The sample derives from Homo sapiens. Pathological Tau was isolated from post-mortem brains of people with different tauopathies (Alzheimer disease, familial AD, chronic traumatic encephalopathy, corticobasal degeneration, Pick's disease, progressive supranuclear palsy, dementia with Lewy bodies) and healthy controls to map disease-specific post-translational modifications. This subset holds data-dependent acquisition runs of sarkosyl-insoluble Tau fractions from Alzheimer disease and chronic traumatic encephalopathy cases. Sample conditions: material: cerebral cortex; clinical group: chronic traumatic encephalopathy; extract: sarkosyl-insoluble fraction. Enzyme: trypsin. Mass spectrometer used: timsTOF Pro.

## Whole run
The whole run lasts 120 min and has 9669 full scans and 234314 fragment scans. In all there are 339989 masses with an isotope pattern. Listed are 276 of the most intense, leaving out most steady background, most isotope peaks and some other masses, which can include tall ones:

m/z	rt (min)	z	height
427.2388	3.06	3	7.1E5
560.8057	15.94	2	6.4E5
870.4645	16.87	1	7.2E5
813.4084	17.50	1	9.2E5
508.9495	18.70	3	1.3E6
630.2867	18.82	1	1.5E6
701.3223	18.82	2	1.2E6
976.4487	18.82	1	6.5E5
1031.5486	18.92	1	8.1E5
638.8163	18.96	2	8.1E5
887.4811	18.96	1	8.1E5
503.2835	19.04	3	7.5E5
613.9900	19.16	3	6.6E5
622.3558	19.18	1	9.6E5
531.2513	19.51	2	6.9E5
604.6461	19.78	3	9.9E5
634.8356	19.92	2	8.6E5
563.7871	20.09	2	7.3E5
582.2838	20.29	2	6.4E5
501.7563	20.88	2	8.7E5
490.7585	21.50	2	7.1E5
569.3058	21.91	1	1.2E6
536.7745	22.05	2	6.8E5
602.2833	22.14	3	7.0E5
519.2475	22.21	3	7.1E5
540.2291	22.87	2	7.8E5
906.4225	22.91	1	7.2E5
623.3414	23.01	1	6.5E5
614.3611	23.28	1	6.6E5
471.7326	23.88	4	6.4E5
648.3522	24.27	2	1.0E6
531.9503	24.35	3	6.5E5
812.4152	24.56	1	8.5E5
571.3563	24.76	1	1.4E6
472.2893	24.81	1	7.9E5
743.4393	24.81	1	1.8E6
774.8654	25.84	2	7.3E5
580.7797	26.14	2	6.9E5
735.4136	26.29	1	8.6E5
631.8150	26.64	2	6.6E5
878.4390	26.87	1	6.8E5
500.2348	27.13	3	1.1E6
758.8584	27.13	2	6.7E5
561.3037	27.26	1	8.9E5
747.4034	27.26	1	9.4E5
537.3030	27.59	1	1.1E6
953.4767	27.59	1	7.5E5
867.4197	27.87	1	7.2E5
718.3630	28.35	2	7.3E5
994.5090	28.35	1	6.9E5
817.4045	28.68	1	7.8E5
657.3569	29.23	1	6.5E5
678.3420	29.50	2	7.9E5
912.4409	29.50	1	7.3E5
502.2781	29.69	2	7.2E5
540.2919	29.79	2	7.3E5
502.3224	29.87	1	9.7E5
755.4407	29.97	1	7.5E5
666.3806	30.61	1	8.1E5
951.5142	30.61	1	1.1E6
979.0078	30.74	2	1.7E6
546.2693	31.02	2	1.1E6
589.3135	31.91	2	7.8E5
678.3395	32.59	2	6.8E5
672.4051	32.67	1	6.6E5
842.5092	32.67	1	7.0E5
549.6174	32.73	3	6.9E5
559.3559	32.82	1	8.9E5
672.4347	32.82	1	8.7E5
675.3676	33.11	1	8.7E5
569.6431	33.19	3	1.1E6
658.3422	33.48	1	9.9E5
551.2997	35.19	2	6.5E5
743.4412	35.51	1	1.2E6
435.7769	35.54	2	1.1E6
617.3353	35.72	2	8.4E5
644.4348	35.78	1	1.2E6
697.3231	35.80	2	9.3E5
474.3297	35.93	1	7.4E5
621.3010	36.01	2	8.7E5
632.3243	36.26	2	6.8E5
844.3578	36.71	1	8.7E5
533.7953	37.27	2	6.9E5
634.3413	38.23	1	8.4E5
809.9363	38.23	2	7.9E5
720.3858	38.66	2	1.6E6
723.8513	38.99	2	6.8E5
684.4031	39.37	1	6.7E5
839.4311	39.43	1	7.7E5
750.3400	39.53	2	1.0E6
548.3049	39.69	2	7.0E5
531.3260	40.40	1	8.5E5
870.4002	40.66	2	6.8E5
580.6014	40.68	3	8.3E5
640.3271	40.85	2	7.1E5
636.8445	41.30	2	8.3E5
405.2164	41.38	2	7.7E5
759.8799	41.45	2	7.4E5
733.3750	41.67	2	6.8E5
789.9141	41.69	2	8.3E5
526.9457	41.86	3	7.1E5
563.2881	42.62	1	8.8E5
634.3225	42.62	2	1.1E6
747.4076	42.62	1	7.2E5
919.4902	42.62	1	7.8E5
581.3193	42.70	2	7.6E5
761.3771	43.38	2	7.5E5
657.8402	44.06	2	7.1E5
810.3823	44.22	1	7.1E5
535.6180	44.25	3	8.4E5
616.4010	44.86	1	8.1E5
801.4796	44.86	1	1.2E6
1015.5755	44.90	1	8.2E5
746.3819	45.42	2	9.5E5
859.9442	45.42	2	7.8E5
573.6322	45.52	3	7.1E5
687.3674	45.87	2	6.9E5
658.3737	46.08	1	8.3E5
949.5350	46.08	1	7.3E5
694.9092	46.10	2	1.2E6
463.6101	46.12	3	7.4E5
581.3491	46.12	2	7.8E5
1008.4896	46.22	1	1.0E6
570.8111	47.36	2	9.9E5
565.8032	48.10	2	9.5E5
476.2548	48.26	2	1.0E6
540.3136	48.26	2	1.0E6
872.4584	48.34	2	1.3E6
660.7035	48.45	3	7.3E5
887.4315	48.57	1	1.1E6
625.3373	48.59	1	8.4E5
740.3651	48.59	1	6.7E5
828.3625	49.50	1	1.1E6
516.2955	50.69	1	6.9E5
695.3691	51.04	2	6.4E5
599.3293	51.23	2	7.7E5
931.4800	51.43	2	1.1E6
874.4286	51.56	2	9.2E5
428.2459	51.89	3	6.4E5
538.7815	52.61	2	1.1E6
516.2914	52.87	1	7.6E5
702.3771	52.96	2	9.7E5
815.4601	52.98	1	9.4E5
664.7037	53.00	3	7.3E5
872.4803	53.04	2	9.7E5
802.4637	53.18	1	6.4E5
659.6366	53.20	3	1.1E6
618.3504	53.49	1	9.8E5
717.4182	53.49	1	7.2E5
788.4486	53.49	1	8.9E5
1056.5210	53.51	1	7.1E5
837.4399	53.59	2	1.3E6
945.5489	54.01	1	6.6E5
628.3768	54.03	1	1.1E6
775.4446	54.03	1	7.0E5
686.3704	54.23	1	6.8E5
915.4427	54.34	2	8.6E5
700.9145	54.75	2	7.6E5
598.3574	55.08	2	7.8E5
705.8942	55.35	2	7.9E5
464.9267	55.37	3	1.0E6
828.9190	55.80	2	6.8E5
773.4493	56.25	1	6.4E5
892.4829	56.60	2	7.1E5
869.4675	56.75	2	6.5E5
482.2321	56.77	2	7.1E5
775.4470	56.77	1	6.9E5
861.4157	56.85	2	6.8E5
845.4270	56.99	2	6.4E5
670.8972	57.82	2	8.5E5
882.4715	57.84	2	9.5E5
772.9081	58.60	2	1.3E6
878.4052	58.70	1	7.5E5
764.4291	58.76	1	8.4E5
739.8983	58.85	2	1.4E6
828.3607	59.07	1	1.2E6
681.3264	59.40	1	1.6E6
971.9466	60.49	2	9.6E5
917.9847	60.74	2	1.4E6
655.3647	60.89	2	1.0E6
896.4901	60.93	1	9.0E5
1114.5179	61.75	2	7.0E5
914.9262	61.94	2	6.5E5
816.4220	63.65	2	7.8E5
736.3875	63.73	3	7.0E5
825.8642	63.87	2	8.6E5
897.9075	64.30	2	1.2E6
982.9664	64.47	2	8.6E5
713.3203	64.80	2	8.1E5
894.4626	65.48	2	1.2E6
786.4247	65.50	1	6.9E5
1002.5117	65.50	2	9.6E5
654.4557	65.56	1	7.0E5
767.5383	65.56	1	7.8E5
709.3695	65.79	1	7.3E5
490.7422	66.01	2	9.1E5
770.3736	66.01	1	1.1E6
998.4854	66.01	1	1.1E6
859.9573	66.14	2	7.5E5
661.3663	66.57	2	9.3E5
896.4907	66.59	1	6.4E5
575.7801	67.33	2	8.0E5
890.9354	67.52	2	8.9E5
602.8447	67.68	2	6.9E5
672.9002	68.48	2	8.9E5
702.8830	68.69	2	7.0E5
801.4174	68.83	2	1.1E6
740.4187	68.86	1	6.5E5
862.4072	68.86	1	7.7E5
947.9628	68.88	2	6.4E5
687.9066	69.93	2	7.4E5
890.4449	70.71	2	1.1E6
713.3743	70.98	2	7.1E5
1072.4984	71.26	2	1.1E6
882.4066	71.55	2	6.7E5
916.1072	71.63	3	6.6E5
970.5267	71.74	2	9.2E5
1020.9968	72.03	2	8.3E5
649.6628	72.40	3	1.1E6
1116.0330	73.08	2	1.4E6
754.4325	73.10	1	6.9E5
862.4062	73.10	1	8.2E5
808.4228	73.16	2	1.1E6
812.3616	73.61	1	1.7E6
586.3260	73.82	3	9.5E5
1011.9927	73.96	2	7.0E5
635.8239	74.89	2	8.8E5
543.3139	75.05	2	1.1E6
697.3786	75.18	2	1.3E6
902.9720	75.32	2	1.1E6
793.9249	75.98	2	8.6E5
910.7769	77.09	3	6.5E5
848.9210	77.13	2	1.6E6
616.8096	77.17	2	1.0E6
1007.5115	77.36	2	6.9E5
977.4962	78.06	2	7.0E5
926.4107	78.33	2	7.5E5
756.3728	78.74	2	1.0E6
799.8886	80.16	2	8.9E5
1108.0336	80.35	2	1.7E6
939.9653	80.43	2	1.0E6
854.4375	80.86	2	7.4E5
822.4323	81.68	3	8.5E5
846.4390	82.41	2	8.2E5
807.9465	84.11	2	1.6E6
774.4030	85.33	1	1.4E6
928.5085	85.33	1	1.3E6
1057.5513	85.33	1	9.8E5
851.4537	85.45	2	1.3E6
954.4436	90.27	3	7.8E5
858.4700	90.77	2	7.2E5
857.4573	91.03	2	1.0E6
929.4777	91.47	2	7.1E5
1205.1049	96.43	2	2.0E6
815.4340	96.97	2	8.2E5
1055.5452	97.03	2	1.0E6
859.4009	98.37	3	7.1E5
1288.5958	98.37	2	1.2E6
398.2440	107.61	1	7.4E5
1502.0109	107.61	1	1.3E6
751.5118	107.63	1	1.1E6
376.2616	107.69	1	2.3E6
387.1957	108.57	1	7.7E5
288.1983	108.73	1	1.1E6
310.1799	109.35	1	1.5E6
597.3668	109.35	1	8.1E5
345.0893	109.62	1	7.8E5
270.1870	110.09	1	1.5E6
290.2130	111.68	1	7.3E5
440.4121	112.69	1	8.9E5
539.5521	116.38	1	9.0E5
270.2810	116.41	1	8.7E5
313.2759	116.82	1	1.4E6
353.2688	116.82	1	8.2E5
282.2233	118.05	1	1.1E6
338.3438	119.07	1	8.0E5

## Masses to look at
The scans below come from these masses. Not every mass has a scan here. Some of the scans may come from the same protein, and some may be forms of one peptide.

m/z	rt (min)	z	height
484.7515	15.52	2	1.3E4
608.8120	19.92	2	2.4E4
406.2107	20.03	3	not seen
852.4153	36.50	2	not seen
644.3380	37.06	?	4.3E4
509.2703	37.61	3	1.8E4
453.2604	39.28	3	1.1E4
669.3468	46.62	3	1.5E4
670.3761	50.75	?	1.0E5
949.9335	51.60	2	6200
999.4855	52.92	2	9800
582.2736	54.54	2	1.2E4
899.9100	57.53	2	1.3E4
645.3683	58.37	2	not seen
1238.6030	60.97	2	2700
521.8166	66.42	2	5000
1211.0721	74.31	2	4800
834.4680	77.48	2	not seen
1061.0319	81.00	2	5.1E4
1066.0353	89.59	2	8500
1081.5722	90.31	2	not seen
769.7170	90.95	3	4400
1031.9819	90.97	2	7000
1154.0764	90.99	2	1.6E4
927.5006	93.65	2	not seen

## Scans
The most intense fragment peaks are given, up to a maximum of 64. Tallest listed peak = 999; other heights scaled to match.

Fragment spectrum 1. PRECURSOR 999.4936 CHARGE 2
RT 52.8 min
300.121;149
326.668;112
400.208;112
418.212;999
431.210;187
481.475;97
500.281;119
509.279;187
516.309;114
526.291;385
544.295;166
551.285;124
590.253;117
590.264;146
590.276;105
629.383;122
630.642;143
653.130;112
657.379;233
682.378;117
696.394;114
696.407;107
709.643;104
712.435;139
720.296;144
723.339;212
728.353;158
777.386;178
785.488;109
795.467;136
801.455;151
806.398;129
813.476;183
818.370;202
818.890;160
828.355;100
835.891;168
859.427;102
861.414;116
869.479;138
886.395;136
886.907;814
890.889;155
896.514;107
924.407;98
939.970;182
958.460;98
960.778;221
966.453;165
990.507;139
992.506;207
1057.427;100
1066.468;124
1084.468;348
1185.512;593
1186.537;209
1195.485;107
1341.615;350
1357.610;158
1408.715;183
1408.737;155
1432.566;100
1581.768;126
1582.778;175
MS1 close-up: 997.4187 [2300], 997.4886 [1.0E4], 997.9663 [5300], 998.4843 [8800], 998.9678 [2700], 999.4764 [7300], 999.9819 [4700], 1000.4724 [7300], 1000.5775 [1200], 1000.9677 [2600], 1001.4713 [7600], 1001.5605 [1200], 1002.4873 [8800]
Peak labels: 418.212 -> y3 +PC[+71.0371]K, 590.264 -> y5 +GD, 818.370 -> y7 +VE, 1084.468 -> y9 +EH, 1185.512 -> y10 +T, 1341.615 -> y12 +GV, 835.891 -> y15++ +SEL, 886.395 -> y16++ +T, 544.295 -> b5, 657.379 -> b6 +L, 813.476 -> b8 +GV, 1408.737 -> b13, 1066.468 -> y9-H2O, 526.291 -> b5-H2O, 696.394 -> b7-H2O, 795.467 -> b8-H2O, 896.514 -> b9-H2O, 629.383 -> a6, 990.507 -> precursor-H2O++
Rank 1: LLTSELGVTEHVEGDPC[+71.0371]K (0.99)

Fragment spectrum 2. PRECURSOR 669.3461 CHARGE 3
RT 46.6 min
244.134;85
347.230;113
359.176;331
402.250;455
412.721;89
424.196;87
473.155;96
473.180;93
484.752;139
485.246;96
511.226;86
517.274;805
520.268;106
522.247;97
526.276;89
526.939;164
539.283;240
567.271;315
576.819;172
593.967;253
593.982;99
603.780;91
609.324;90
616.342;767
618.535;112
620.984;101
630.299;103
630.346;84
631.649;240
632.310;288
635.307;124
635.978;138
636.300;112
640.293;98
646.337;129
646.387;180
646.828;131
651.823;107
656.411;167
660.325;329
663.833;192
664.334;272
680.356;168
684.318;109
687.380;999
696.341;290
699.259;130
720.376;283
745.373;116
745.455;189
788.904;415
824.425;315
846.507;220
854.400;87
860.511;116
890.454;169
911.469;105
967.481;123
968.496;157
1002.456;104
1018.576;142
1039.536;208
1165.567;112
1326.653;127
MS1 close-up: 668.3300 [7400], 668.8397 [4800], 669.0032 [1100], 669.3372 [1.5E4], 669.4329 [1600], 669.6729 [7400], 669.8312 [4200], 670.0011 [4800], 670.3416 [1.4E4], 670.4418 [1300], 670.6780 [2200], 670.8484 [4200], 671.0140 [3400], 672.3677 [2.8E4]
Peak labels: 402.250 -> y4, 517.274 -> y5 +N[+0.9840], 616.342 -> y6 +V, 687.380 -> y7 +A, 824.425 -> y8 +H, 412.721 -> y8++, 911.469 -> y9 +S, 968.496 -> y10 +G, 484.752 -> y10++, 1039.536 -> y11 +A, 520.268 -> y11++, 576.819 -> y12++ +I, 1326.653 -> y13 +C[+71.0371], 663.833 -> y13++, 720.376 -> y14++ +L, 788.904 -> y15++ +H, 631.649 -> y18+++ +NMA, 359.176 -> b3 +INM, 567.271 -> b5 +AH, 680.356 -> b6 +L, 854.400 -> b7 +C[+71.0371], 967.481 -> b8 +I, 660.325 -> b12++, 745.373 -> b14++ +AV, 1165.567 -> b11-NH3, 664.334 -> y13++ isotope
Rank 1: INMAHLC[+71.0371]IAGSHAVN[+0.9840]GVAR (0.98)

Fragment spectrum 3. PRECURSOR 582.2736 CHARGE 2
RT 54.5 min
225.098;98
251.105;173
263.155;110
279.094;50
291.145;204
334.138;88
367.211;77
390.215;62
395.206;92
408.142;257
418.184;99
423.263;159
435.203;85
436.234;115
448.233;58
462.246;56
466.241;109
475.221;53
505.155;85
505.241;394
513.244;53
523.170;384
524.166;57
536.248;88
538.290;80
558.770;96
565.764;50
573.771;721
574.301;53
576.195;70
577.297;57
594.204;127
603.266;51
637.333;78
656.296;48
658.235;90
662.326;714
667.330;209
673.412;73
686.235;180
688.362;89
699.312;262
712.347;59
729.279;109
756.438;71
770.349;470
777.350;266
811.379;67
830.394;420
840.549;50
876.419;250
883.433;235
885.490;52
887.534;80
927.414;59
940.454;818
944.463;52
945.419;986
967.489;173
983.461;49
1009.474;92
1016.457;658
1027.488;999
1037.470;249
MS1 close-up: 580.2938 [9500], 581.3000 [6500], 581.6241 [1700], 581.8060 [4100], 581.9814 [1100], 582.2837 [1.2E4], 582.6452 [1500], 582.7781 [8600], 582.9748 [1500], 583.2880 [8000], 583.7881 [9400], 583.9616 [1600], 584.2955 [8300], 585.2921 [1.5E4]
Peak labels: 423.263 -> y3 +YIK, 538.290 -> y4 +D, 667.330 -> y5 +E, 830.394 -> y6 +Y, 945.419 -> y7 +D, 1016.457 -> y8 +A, 334.138 -> b3 +FAD, 927.414 -> y7-H2O, 408.142 -> int. DYE, 523.170 -> int. DYED
Rank 1: FADYEDYIK (0.99)

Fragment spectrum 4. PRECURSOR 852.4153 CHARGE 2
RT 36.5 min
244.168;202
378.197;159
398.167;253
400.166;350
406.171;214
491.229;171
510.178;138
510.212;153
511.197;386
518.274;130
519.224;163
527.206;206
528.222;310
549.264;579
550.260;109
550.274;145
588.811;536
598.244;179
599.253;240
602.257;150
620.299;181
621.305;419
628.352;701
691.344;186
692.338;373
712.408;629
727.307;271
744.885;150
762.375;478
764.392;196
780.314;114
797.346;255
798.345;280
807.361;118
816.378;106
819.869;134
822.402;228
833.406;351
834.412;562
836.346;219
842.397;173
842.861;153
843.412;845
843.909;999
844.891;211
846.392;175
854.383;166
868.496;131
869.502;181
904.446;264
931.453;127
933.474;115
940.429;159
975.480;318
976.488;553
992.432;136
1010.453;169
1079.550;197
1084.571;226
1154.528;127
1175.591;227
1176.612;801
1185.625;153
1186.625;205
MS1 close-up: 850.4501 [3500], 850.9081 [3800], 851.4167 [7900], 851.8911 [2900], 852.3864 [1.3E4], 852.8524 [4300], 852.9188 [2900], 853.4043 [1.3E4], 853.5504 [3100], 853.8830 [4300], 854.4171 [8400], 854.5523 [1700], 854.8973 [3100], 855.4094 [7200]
Peak labels: 244.168 -> y2 +PK, 628.352 -> y5 +PC[+71.0371]I, 1079.550 -> y9, 1176.612 -> y10 +P, 588.811 -> y10++, 400.166 -> b3 +QPC[+71.0371], 528.222 -> b4 +Q, 510.212 -> b4-H2O, 511.197 -> b4-NH3, 843.412 -> precursor-H2O++, 843.909 -> precursor-NH3++
Rank 1: QPC[+71.0371]QPPPQEPC[+71.0371]IPK (0.90)

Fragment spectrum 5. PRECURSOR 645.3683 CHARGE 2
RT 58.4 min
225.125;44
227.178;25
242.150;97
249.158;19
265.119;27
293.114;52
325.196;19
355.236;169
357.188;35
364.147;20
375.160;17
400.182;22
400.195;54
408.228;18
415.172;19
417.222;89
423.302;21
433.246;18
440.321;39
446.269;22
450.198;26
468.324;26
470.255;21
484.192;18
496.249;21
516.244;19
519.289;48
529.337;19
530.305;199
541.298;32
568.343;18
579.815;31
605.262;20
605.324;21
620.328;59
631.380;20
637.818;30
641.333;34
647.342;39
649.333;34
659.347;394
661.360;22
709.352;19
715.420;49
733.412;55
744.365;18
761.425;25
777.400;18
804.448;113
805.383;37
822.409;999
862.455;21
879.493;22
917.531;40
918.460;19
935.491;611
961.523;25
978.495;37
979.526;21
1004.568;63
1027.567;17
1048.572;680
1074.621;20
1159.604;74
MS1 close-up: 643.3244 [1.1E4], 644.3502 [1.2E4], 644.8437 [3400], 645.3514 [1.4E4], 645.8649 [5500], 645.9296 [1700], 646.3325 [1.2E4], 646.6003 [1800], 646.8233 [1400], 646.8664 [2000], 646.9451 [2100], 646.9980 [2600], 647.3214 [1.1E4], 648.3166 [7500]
Peak labels: 417.222 -> y3 +NQR, 530.305 -> y4 +I, 659.347 -> y5 +E, 822.409 -> y6 +Y, 935.491 -> y7 +I, 1048.572 -> y8 +I, 242.150 -> b2 +LQ, 355.236 -> b3 +I, 468.324 -> b4 +I, 631.380 -> b5 +Y, 400.195 -> y3-NH3, 641.333 -> y5-H2O, 805.383 -> y6-NH3, 918.460 -> y7-NH3, 1159.604 -> y9-NH3, 579.815 -> y9-H2O++, 225.125 -> b2-NH3, 440.321 -> a4, 227.178 -> int. II, 265.119 -> int. YE-CO, 293.114 -> int. YE
Rank 1: LQIIYEINQR (0.99)

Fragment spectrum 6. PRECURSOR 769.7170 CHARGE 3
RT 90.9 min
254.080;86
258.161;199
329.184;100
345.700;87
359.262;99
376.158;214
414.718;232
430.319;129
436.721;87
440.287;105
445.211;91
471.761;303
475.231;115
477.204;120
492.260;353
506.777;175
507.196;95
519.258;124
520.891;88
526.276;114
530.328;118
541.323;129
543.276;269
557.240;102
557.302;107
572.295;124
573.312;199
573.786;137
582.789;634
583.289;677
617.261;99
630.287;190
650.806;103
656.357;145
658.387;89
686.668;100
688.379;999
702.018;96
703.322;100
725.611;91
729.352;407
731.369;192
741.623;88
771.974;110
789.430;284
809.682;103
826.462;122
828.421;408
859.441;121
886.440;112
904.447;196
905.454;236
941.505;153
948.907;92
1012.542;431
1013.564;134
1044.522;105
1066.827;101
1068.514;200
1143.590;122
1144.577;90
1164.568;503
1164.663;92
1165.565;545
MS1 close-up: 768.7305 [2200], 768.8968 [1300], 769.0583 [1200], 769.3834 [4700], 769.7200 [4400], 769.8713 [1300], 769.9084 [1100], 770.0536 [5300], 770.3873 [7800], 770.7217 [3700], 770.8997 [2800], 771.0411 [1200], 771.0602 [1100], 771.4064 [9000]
Peak labels: 492.260 -> y4, 688.379 -> y6 +PV, 789.430 -> y7 +T, 904.447 -> y8 +D, 1164.568 -> y10 +PY, 582.789 -> y10++, 630.287 -> b5, 729.352 -> b6 +V, 828.421 -> b7 +V, 941.505 -> b8 +L, 1012.542 -> b9 +A, 1143.590 -> b10 +M, 475.231 -> y4-NH3, 886.440 -> y8-H2O, 573.786 -> y10-H2O++, 731.369 -> y13-H2O++, 258.161 -> a2, 329.184 -> int. TQV, 440.287 -> int. QVVL, 583.289 -> y10++ isotope, 1165.565 -> y10 isotope
Rank 1: WVDTQVVLAMPYDTPVPGYR (0.99)

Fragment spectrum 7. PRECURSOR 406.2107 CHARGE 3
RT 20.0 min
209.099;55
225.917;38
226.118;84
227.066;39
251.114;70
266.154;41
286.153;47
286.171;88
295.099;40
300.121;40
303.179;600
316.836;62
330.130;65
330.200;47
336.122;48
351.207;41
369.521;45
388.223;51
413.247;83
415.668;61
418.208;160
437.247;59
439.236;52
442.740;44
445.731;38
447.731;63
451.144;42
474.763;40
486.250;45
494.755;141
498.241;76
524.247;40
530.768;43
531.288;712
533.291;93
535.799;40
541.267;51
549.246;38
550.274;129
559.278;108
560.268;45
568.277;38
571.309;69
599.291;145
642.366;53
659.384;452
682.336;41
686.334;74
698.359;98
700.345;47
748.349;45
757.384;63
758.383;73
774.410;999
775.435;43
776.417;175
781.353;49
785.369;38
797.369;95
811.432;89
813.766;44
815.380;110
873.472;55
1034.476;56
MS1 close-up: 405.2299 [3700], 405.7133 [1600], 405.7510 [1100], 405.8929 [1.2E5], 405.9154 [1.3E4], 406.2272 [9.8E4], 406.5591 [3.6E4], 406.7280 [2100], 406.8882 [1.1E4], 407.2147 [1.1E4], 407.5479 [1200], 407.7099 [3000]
Peak labels: 303.179 -> y2 +QR, 418.208 -> y3 +D, 531.288 -> y4 +L, 659.384 -> y5 +K, 330.200 -> y5++, 774.410 -> y6 +D, 873.472 -> y7 +V, 437.247 -> y7++, 494.755 -> y8++ +D, 559.278 -> y9++ +E, 686.334 -> b6, 286.153 -> y2-NH3, 757.384 -> y6-NH3, 550.274 -> y9-H2O++, 330.130 -> int. DVD
Rank 1: VEDVDKLDQR (0.99)

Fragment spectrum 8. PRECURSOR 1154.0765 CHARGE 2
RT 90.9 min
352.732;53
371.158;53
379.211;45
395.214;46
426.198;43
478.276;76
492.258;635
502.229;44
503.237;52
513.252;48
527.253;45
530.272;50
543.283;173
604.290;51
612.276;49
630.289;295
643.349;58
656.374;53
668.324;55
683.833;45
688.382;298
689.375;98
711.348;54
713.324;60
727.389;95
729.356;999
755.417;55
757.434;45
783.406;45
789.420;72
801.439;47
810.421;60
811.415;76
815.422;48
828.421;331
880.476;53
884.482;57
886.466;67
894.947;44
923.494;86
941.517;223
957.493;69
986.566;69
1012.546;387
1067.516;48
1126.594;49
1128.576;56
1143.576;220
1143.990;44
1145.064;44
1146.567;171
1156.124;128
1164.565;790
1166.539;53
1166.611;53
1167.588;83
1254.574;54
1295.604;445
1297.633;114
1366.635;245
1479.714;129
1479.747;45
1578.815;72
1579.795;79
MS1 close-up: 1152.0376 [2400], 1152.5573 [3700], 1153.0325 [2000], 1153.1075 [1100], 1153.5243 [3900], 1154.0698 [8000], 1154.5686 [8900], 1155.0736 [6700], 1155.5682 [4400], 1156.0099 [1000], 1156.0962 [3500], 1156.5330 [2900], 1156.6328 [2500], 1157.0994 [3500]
Same neutral mass as scan 6, at another charge and at about the same time. The peaks in common include that scan's b7, b8, b9, b10, y4, y6, y7 and y10.
Peak labels: 492.258 -> y4, 688.382 -> y6 +PV, 789.420 -> y7 +T, 1067.516 -> y9 +YD, 1164.565 -> y10 +P, 1295.604 -> y11 +M, 1366.635 -> y12 +A, 683.833 -> y12++, 1479.714 -> y13 +L, 1578.815 -> y14 +V, 502.229 -> b4, 630.289 -> b5 +Q, 729.356 -> b6 +V, 828.421 -> b7 +V, 941.517 -> b8 +L, 1012.546 -> b9 +A, 1143.576 -> b10 +M, 1146.567 -> y10-H2O, 894.947 -> y16-NH3++, 612.276 -> b5-H2O, 711.348 -> b6-H2O, 810.421 -> b7-H2O, 923.494 -> b8-H2O, 1145.064 -> precursor-H2O++
Rank 1: WVDTQVVLAMPYDTPVPGYR (0.98)

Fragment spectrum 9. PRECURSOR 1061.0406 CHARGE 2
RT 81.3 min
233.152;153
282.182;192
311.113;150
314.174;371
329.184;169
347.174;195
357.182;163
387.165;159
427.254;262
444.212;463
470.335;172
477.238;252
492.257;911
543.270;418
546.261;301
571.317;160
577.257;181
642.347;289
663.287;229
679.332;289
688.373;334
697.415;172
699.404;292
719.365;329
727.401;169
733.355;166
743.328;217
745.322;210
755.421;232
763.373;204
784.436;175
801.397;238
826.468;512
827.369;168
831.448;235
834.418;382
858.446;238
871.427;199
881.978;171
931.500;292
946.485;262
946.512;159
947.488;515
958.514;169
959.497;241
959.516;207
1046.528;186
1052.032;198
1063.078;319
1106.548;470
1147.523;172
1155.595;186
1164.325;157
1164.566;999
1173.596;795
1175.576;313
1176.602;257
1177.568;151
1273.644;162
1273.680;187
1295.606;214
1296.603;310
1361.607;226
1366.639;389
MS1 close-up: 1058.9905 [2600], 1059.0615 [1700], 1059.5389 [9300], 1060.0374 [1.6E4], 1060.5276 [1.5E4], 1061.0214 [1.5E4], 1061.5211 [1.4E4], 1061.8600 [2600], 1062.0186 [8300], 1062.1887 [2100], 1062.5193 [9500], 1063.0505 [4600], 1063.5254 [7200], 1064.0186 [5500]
Relative to scan 6, this peptide measures about 186.06 Da lighter. Recurring here: scan 6's y4, y6 and y10. Moved by the same mass: that scan's b7 to 642.347 (b6 here), b9 to 826.468 (b8 here).
Peak labels: 492.257 -> y4, 688.373 -> y6 +PV, 1164.566 -> y10, 1295.606 -> y11 +M, 1366.639 -> y12 +A, 444.212 -> b4, 543.270 -> b5 +V, 642.347 -> b6 +V, 755.421 -> b7 +L, 826.468 -> b8 +A, 1147.523 -> y10-NH3, 1052.032 -> precursor-H2O++, 1296.603 -> y11 isotope
Rank 1: VDTQVVLAMPYDTPVPGYR (0.90)

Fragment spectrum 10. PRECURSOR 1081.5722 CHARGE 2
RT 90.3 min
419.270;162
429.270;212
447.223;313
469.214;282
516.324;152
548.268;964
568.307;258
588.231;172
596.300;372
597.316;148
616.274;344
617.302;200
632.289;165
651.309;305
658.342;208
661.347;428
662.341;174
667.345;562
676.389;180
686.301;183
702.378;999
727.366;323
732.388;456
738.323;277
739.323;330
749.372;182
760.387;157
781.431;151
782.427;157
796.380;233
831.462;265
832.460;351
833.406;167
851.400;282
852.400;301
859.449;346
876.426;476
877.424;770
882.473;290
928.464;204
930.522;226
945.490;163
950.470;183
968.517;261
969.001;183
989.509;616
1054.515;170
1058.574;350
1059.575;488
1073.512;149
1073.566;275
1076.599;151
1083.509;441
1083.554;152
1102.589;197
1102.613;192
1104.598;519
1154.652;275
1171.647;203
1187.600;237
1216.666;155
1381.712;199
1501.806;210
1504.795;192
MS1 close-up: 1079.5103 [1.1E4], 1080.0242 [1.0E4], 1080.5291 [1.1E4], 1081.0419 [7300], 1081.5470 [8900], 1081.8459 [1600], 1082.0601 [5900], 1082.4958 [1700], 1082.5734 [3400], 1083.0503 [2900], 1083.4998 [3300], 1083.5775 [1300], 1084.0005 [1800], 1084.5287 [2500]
Peak labels: 447.223 -> y5, 548.268 -> y6 +T, 661.347 -> y7 +L, 732.388 -> y8 +A, 831.462 -> y9 +V, 930.522 -> y10 +V, 1104.598 -> y12 +SS, 1504.795 -> y15 +C[+71.0371]IL, 429.270 -> b4, 658.342 -> b6 +ND, 945.490 -> b8 +C[+71.0371]I, 1058.574 -> b9 +L, 1501.806 -> b14
Rank 1: LITTNDC[+71.0371]ILSSVVALTN[+0.9840]GAGK (0.80)

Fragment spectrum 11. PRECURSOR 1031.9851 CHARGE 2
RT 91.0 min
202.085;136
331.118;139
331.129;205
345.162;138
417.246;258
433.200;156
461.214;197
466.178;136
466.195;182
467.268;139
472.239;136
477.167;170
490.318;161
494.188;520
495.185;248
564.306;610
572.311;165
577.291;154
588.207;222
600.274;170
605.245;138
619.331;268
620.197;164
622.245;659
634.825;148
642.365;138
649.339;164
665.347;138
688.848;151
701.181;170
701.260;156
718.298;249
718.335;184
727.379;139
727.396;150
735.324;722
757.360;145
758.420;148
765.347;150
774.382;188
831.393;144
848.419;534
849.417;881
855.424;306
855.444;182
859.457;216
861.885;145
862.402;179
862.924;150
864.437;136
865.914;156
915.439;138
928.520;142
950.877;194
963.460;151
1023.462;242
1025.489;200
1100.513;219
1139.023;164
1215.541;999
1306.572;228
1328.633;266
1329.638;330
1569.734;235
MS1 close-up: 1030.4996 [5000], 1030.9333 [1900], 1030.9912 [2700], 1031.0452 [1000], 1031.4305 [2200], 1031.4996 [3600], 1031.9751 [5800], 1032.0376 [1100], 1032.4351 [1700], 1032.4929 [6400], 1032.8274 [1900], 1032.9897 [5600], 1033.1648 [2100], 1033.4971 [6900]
Peak labels: 417.246 -> y3 +LER, 564.306 -> y4 +F, 727.379 -> y5 +Y, 855.444 -> y6 +Q, 1100.513 -> y8 +C[+71.0371]A, 1215.541 -> y9 +D, 1328.633 -> y10 +I, 202.085 -> b2 +SN, 331.129 -> b3 +E, 494.188 -> b4 +Y, 622.245 -> b5 +Q, 735.324 -> b6 +L, 848.419 -> b7 +I, 963.460 -> b8 +D, 477.167 -> b4-NH3, 718.298 -> b6-NH3, 831.393 -> b7-NH3, 466.195 -> a4, 1023.462 -> precursor-NH3++, 1329.638 -> y10 isotope
Rank 1: SNEYQLIDC[+71.0371]AQYFLER (0.99)

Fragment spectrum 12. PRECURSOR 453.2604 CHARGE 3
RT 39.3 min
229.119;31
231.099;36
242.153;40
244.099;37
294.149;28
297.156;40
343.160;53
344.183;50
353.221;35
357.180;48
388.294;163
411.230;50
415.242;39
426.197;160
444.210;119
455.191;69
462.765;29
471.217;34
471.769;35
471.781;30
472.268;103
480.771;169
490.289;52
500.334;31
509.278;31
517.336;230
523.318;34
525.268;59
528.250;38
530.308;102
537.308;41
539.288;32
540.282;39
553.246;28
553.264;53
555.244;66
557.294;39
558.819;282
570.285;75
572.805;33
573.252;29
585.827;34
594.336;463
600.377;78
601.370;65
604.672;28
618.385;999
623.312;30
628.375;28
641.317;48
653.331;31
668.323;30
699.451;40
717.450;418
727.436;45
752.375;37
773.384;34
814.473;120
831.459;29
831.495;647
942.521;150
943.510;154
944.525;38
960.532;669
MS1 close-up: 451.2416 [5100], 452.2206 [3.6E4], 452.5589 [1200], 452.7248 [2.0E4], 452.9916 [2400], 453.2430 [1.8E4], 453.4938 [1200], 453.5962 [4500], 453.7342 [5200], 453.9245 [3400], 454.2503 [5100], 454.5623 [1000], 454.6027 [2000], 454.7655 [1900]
Peak labels: 388.294 -> y3 +LKK, 517.336 -> y4 +E, 618.385 -> y5 +T, 717.450 -> y6 +V, 831.495 -> y7 +N, 960.532 -> y8 +E, 480.771 -> y8++, 530.308 -> y9++ +V, 558.819 -> y10++ +G, 594.336 -> y11++ +A, 242.153 -> b3 +GLA, 600.377 -> y5-H2O, 699.451 -> y6-H2O, 814.473 -> y7-NH3, 942.521 -> y8-H2O, 943.510 -> y8-NH3, 471.769 -> y8-H2O++, 585.827 -> y11-NH3++, 509.278 -> b6-H2O, 623.312 -> b7-H2O, 229.119 -> int. VE, 231.099 -> int. TE, 343.160 -> int. VEN, 344.183 -> int. TEL, 357.180 -> int. AGVE, 444.210 -> int. ENVT
Rank 1: GLAGVENVTELKK (0.99)

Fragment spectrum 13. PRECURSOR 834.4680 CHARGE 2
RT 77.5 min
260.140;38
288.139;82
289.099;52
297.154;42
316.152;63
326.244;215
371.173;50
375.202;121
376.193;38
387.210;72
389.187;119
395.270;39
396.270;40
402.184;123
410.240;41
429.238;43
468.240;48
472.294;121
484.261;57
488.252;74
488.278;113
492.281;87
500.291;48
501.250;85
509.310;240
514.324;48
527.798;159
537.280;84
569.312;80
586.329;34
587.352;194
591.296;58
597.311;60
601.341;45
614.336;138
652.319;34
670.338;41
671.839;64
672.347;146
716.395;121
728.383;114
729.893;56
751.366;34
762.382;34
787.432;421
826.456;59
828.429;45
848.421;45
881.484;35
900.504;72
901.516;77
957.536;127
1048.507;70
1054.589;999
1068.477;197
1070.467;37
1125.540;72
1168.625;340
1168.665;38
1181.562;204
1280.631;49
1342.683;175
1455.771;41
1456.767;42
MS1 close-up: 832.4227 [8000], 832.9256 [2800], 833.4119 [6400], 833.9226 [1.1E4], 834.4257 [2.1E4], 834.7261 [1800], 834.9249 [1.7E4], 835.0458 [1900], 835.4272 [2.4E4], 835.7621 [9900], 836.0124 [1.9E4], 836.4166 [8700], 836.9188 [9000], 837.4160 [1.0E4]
Peak labels: 375.202 -> y3 +AER, 488.278 -> y4 +I, 587.352 -> y5 +V, 716.395 -> y6 +E, 787.432 -> y7 +A, 900.504 -> y8 +L, 957.536 -> y9 +G, 1054.589 -> y10 +P, 527.798 -> y10++, 1168.625 -> y11 +N, 1342.683 -> y12 +C[+71.0371], 671.839 -> y12++, 1455.771 -> y13 +L, 728.383 -> y13++, 326.244 -> b3 +LVL, 500.291 -> b4 +C[+71.0371], 614.336 -> b5 +N, 881.484 -> b8 +PGL, 597.311 -> b5-NH3, 751.366 -> b7-NH3, 472.294 -> a4, 288.139 -> int. LC[+71.0371], 289.099 -> int. C[+71.0371]N, 501.250 -> int. VLC[+71.0371]N, 1456.767 -> y13 isotope
Rank 1: LVLC[+71.0371]NPGLAEVIAER (0.99)

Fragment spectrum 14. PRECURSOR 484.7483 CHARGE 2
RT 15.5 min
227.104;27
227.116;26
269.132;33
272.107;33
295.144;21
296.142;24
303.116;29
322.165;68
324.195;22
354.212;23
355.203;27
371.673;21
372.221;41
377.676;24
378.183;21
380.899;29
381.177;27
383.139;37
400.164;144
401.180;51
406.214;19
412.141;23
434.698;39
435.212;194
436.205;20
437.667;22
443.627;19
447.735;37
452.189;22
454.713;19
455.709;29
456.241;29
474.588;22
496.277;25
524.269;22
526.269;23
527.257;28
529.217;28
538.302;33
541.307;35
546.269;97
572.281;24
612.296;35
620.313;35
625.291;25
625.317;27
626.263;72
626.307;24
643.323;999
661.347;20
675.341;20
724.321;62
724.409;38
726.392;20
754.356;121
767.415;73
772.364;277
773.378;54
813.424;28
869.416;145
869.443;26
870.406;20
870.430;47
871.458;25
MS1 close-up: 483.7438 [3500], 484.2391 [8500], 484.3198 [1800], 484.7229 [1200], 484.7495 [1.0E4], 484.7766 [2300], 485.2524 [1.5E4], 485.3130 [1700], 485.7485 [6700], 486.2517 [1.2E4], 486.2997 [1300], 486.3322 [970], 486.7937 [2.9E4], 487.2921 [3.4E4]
Peak labels: 372.221 -> y3 +QPK, 546.269 -> y4 +C[+71.0371], 643.323 -> y5 +P, 322.165 -> y5++, 772.364 -> y6 +E, 869.416 -> y7 +P, 435.212 -> y7++, 354.212 -> y3-H2O, 754.356 -> y6-H2O, 377.676 -> y6-H2O++, 227.104 -> int. PE, 272.107 -> int. PC[+71.0371], 400.164 -> int. PC[+71.0371]Q, 626.263 -> int. PEPC[+71.0371]Q
Rank 1: VPEPC[+71.0371]QPK (0.99)

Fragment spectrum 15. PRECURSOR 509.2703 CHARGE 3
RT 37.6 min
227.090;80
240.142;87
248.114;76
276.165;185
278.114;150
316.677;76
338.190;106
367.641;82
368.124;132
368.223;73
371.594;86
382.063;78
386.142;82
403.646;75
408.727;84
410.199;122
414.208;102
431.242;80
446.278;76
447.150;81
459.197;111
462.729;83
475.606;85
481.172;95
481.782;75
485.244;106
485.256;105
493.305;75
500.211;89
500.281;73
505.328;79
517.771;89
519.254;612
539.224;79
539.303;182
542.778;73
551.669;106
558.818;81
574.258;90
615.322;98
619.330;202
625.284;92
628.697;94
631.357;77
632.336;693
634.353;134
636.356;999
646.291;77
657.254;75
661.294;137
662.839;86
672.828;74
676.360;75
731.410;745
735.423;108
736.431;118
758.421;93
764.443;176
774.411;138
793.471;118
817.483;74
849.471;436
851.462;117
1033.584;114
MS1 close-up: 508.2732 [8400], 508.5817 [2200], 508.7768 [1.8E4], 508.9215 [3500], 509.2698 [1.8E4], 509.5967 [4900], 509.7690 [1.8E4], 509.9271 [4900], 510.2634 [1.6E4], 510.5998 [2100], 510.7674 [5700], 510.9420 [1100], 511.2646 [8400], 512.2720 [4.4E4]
Peak labels: 539.303 -> y4, 636.356 -> y5 +P, 735.423 -> y6 +V, 368.223 -> y6++, 849.471 -> y7 +N, 481.782 -> y8++ +L, 1033.584 -> y9 +A, 619.330 -> b11++
Rank 1: SQYNALNVPLHNR (0.99)

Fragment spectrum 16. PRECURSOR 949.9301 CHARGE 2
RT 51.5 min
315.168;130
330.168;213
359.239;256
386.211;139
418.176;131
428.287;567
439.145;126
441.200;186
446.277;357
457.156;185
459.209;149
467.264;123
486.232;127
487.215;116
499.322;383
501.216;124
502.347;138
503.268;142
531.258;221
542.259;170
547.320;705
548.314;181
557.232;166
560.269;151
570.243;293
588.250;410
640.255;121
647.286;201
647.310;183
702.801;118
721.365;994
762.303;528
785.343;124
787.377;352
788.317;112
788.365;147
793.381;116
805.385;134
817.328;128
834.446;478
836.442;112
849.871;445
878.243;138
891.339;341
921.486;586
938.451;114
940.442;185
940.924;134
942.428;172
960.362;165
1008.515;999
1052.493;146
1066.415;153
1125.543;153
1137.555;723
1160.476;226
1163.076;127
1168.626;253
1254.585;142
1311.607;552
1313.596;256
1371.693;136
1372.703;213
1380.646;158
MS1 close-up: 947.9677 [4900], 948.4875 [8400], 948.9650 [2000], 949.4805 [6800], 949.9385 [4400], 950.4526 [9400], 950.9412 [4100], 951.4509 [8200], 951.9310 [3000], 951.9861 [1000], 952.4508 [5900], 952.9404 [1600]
Peak labels: 359.239 -> y3 +ALR, 446.277 -> y4 +S, 547.320 -> y5 +T, 721.365 -> y6 +C[+71.0371], 834.446 -> y7 +L, 921.486 -> y8 +S, 1008.515 -> y9 +S, 1137.555 -> y10 +E, 1311.607 -> y11 +C[+71.0371], 785.343 -> y13++ +EE, 849.871 -> y14++ +E, 330.168 -> b3 +SLE, 459.209 -> b4 +E, 588.250 -> b5 +E, 762.303 -> b6 +C[+71.0371], 891.339 -> b7 +E, 560.269 -> y10-H2O++, 647.310 -> y11-H2O++, 441.200 -> b4-H2O, 570.243 -> b5-H2O, 960.362 -> b8-H2O, 1160.476 -> b10-H2O, 940.924 -> precursor-H2O++, 501.216 -> int. LEEE
Rank 1: SLEEEC[+71.0371]ESSLC[+71.0371]TSALR (0.99)

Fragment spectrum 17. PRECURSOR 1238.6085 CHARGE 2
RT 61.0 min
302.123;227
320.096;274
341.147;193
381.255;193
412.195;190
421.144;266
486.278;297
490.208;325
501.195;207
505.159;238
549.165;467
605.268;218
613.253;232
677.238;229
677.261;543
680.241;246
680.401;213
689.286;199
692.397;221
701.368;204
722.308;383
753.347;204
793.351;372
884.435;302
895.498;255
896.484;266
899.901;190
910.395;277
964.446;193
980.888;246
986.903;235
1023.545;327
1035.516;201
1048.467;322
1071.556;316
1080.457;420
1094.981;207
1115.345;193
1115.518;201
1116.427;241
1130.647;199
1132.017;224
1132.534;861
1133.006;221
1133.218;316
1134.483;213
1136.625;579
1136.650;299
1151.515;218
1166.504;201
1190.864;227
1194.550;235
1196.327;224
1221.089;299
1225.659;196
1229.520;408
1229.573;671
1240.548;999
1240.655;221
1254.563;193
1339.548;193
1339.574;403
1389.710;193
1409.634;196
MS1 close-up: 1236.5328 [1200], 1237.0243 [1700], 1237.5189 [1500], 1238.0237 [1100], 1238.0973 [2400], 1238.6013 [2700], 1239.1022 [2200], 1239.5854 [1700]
Peak labels: 722.308 -> y7, 793.351 -> y8 +A, 1080.457 -> y11 +GTE, 1151.515 -> y12 +A, 1339.574 -> y14 +ST, 1048.467 -> y21++, 1132.534 -> y23++ +PA, 381.255 -> b4, 680.401 -> b7 +ADL, 896.484 -> b9 +SE, 1134.483 -> y12-NH3, 1229.573 -> precursor-H2O++
Rank 1: VIPAADLSEQISTAGTEAS[+27.9949]GTGNMK (0.20) / VIPAADLSEQISTAGTEASGTGNMK[+27.9949] (0.10) / VIPAADLSEQISTAGTEASGT[+27.9949]GNMK (0.10)

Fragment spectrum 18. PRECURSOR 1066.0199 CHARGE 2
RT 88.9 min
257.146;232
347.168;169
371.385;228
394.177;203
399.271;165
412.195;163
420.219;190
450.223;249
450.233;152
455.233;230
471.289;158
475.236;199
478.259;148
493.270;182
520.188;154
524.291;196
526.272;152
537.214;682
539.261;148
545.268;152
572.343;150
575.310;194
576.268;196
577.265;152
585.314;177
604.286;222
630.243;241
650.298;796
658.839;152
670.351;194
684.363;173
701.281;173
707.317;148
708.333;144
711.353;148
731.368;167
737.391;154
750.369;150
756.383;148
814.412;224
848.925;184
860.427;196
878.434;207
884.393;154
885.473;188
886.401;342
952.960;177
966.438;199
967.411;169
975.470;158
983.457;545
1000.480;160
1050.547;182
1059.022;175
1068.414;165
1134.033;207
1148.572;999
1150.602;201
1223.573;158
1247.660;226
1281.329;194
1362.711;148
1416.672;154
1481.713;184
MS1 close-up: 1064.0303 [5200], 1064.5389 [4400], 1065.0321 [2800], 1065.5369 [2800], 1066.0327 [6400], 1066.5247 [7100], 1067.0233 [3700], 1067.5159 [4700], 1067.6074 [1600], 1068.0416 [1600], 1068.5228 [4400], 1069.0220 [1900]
Peak labels: 737.391 -> y7, 526.272 -> y9++ +WQ, 1148.572 -> y10 +P, 1247.660 -> y11 +V, 537.214 -> b4, 650.298 -> b5 +I, 884.393 -> b7 +YA, 983.457 -> b8 +V, 520.188 -> b4-NH3, 966.438 -> b8-NH3
Rank 1: C[+71.0371]SFQIYAVPWQGTMTLSK (0.75)

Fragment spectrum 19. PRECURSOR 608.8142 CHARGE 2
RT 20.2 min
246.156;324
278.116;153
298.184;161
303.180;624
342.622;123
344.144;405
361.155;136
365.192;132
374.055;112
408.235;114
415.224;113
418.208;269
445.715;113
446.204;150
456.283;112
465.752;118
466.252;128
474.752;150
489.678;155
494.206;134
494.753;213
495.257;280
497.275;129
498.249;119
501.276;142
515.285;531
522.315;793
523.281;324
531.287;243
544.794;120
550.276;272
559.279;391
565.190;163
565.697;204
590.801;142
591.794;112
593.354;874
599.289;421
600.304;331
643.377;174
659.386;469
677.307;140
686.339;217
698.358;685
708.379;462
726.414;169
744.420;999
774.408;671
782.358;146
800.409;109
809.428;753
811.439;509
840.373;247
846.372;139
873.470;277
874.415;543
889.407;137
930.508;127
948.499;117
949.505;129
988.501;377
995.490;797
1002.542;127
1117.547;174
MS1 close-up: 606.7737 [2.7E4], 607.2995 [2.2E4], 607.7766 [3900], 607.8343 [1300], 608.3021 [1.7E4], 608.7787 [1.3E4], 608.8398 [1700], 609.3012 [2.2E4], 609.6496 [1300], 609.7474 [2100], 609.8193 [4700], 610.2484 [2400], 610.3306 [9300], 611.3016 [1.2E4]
The same neutral mass as scan 7, at another charge and at about the same time. Recurring here: that scan's y2, y3, y4, y5, y6, y7, y8++ and y9++.
Peak labels: 303.180 -> y2 +QR, 418.208 -> y3 +D, 531.287 -> y4 +L, 659.386 -> y5 +K, 774.408 -> y6 +D, 873.470 -> y7 +V, 988.501 -> y8 +D, 494.753 -> y8++, 1117.547 -> y9 +E, 559.279 -> y9++, 344.144 -> b3 +VED, 686.339 -> b6 +VDK, 550.276 -> y9-H2O++, 600.304 -> precursor-NH3++, 456.283 -> int. VDKL
Rank 1: VEDVDKLDQR (0.99)
Probable co-eluting peptide: GIPHLVTHDAR (2+, m/z 608.34): 246.156 -> y2, 599.289 -> y5, 698.358 -> y6, 811.439 -> y7, 948.499 -> y8

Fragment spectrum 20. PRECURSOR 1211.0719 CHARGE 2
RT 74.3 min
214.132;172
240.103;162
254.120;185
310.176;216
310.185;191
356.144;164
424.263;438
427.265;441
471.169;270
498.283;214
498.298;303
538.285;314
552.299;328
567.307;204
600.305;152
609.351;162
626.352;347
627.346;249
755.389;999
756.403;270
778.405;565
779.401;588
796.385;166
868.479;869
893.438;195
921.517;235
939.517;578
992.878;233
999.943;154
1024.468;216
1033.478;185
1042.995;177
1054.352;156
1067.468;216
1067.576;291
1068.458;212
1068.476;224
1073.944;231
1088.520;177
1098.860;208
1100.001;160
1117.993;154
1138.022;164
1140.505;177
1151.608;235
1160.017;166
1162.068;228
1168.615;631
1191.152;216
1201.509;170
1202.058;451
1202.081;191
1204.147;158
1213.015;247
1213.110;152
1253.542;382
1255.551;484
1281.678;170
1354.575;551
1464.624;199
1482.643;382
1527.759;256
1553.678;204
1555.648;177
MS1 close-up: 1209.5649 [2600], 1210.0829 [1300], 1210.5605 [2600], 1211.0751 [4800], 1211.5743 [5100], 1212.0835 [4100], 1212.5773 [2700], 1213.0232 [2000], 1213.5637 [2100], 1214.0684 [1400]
Peak labels: 310.176 -> y2 +YK, 552.299 -> y4 +EI, 778.405 -> y6 +PE, 893.438 -> y7 +D, 1067.468 -> y8 +C[+71.0371], 1253.542 -> y10 +GE, 1354.575 -> y11 +T, 1482.643 -> y12 +Q, 1553.678 -> y13 +A, 1033.478 -> y18++, 498.298 -> b5, 627.346 -> b6 +E, 755.389 -> b7 +Q, 868.479 -> b8 +L, 939.517 -> b9 +A, 1067.576 -> b10 +Q, 1168.615 -> b11 +T, 1464.624 -> y12-H2O, 1024.468 -> y18-H2O++, 921.517 -> b9-H2O, 1151.608 -> b11-NH3, 1202.081 -> precursor-H2O++, 356.144 -> int. PEE, 471.169 -> int. DPEE, 1068.476 -> y8 isotope
Rank 1: LLEAAEQLAQTGEC[+71.0371]DPEEIYK (0.99)

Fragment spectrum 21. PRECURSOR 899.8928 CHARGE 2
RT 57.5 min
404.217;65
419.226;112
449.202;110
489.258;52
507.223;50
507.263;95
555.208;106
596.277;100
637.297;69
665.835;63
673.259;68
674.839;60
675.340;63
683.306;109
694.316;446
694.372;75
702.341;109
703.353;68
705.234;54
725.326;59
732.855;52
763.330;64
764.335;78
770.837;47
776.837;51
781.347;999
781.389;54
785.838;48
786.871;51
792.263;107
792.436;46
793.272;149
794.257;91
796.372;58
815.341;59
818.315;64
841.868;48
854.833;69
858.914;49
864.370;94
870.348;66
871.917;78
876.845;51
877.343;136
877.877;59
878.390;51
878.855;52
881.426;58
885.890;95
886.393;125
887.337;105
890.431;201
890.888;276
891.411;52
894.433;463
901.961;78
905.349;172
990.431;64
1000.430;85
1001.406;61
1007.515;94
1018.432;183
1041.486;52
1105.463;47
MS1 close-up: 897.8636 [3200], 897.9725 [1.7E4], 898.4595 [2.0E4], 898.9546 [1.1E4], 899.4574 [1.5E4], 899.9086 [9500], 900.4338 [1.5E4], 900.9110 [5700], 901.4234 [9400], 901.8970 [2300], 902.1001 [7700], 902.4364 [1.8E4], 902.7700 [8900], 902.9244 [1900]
Peak labels: 404.217 -> y3 +QEK, 555.208 -> y4 +C[+47.9847], 683.306 -> y5 +K, 796.372 -> y6 +I, 776.837 -> y12++, 596.277 -> b5, 725.326 -> b6 +E, 841.868 -> y13-NH3++, 818.315 -> b13-NH3++, 890.888 -> precursor-H2O++
Rank 1: VFADYEDYIKC[+47.9847]QEK (0.35)

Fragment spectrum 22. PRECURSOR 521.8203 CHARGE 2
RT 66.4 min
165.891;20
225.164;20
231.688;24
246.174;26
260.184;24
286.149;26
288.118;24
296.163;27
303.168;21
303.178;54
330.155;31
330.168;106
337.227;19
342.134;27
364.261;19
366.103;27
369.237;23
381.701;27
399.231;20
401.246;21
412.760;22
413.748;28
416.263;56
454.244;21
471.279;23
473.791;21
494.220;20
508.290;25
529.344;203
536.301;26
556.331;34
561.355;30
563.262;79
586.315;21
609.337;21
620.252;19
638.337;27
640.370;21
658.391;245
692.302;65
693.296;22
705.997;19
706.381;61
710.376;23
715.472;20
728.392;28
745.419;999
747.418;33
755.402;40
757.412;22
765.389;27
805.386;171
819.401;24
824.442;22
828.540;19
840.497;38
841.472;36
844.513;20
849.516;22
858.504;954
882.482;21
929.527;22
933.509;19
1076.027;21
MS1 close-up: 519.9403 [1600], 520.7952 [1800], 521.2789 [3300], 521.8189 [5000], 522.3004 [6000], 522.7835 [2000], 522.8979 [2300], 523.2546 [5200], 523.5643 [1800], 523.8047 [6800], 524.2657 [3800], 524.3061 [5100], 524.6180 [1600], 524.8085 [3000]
Peak labels: 303.178 -> y2 +QR, 416.263 -> y3 +L, 529.344 -> y4 +L, 658.391 -> y5 +E, 745.419 -> y6 +S, 858.504 -> y7 +L, 286.149 -> y2-NH3, 399.231 -> y3-NH3, 640.370 -> y5-H2O, 728.392 -> y6-NH3, 840.497 -> y7-H2O, 841.472 -> y7-NH3, 330.168 -> int. LSE
Rank 1: AILSELLQR (0.99)

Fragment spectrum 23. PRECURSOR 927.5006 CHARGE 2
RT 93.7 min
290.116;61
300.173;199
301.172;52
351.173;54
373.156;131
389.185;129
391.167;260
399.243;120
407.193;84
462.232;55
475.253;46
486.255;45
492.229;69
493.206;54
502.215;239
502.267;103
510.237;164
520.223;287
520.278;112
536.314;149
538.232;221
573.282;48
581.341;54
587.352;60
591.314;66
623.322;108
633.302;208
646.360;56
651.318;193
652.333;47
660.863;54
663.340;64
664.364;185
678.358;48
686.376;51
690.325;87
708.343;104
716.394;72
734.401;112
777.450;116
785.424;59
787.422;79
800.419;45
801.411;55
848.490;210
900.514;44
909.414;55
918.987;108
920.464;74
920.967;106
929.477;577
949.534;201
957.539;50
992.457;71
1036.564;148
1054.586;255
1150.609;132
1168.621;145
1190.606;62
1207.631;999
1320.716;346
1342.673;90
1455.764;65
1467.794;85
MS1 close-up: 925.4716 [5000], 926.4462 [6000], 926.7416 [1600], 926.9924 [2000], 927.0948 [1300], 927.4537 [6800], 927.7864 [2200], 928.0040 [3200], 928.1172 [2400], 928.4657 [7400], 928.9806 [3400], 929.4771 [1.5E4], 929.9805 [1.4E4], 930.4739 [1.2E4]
Against scan 13, this peptide measures about 186.07 Da heavier. The peaks in common include that scan's y6, y7, y8, y9, y10, y11, y12 and y13. Moved by the same mass: scan 13's b5 to 800.419 (b6 here).
Peak labels: 587.352 -> y5, 716.394 -> y6 +E, 787.422 -> y7 +A, 900.514 -> y8 +L, 957.539 -> y9 +G, 1054.586 -> y10 +P, 1168.621 -> y11 +N, 1342.673 -> y12 +C[+71.0371], 1455.764 -> y13 +L, 300.173 -> b2 +WL, 399.243 -> b3 +V, 686.376 -> b5 +LC[+71.0371], 800.419 -> b6 +N, 1036.564 -> y10-H2O, 1150.609 -> y11-H2O, 663.340 -> y12-NH3++, 918.987 -> precursor-NH3++
Rank 1: WLVLC[+71.0371]NPGLAEVIAER (0.99)

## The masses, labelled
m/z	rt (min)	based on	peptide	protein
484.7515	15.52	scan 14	VPEPC[+71.0371]QPK	SPRR1B (or a close relative)
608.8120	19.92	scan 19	VEDVDKLDQR	PYGM
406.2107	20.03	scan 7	VEDVDKLDQR	PYGM
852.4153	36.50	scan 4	QPC[+71.0371]QPPPQEPC[+71.0371]IPK	SPRR1B (or a close relative)
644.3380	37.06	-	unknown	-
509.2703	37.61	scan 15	SQYNALNVPLHNR	PPP1R21
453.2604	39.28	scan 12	GLAGVENVTELKK	PYGM
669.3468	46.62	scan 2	INMAHLC[+71.0371]IAGSHAVN[+0.9840]GVAR	PYGM
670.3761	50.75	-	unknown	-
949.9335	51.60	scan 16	SLEEEC[+71.0371]ESSLC[+71.0371]TSALR	PPP1R21
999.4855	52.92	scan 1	LLTSELGVTEHVEGDPC[+71.0371]K	KALRN
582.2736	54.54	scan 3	FADYEDYIK	PYGM
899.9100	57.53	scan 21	VFADYEDYIKC[+47.9847]QEK (only a guess)	PYGM, if the peptide is right
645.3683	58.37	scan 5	LQIIYEINQR	PYGM
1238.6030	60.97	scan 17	VIPAADLSEQISTAGTEAS[+27.9949]GTGNMK (only a guess)	PYGM, if the peptide is right
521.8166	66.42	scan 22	AILSELLQR	KALRN
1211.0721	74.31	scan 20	LLEAAEQLAQTGEC[+71.0371]DPEEIYK	KALRN
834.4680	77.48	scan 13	LVLC[+71.0371]NPGLAEVIAER	PYGM
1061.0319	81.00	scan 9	VDTQVVLAMPYDTPVPGYR	PYGM
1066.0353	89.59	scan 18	C[+71.0371]SFQIYAVPWQGTMTLSK (uncertain)	CST3, if the peptide is right
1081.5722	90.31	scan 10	LITTNDC[+71.0371]ILSSVVALTN[+0.9840]GAGK (uncertain)	PPP1R21, if the peptide is right
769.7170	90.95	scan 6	WVDTQVVLAMPYDTPVPGYR	PYGM
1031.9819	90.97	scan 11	SNEYQLIDC[+71.0371]AQYFLER	GNAL
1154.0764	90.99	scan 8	WVDTQVVLAMPYDTPVPGYR	PYGM
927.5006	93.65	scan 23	WLVLC[+71.0371]NPGLAEVIAER	PYGM

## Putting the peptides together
- Scans 1, 20 and 22: 3 peptides of Kalirin (KALRN, O60229). These scans cover residues 597-617, 1103-1111 and 1526-1543 of its 2986 residues.
- Scans 2, 3, 5, 6, 7, 8, 9, 12, 13, 19 and 23: 9 peptides of Glycogen phosphorylase, muscle form (PYGM, P11217). These scans cover residues 18-30, 216-235, 401-410, 440-458, 492-507, 716-725 and 775-783 of its 842 residues. Scans 17 and 21 may belong here too.
- Scans 4 and 14: 2 peptides of Cornifin-B (SPRR1B, P22528). These scans cover residues 23-36 and 53-60 of its 89 residues. Each could also come from a close relative.
- Scans 15 and 16: 2 peptides of Protein phosphatase 1 regulatory subunit 21 (PPP1R21, Q6ZMI0). These scans cover residues 234-246 and 363-378 of its 780 residues. Scan 10 may belong here too.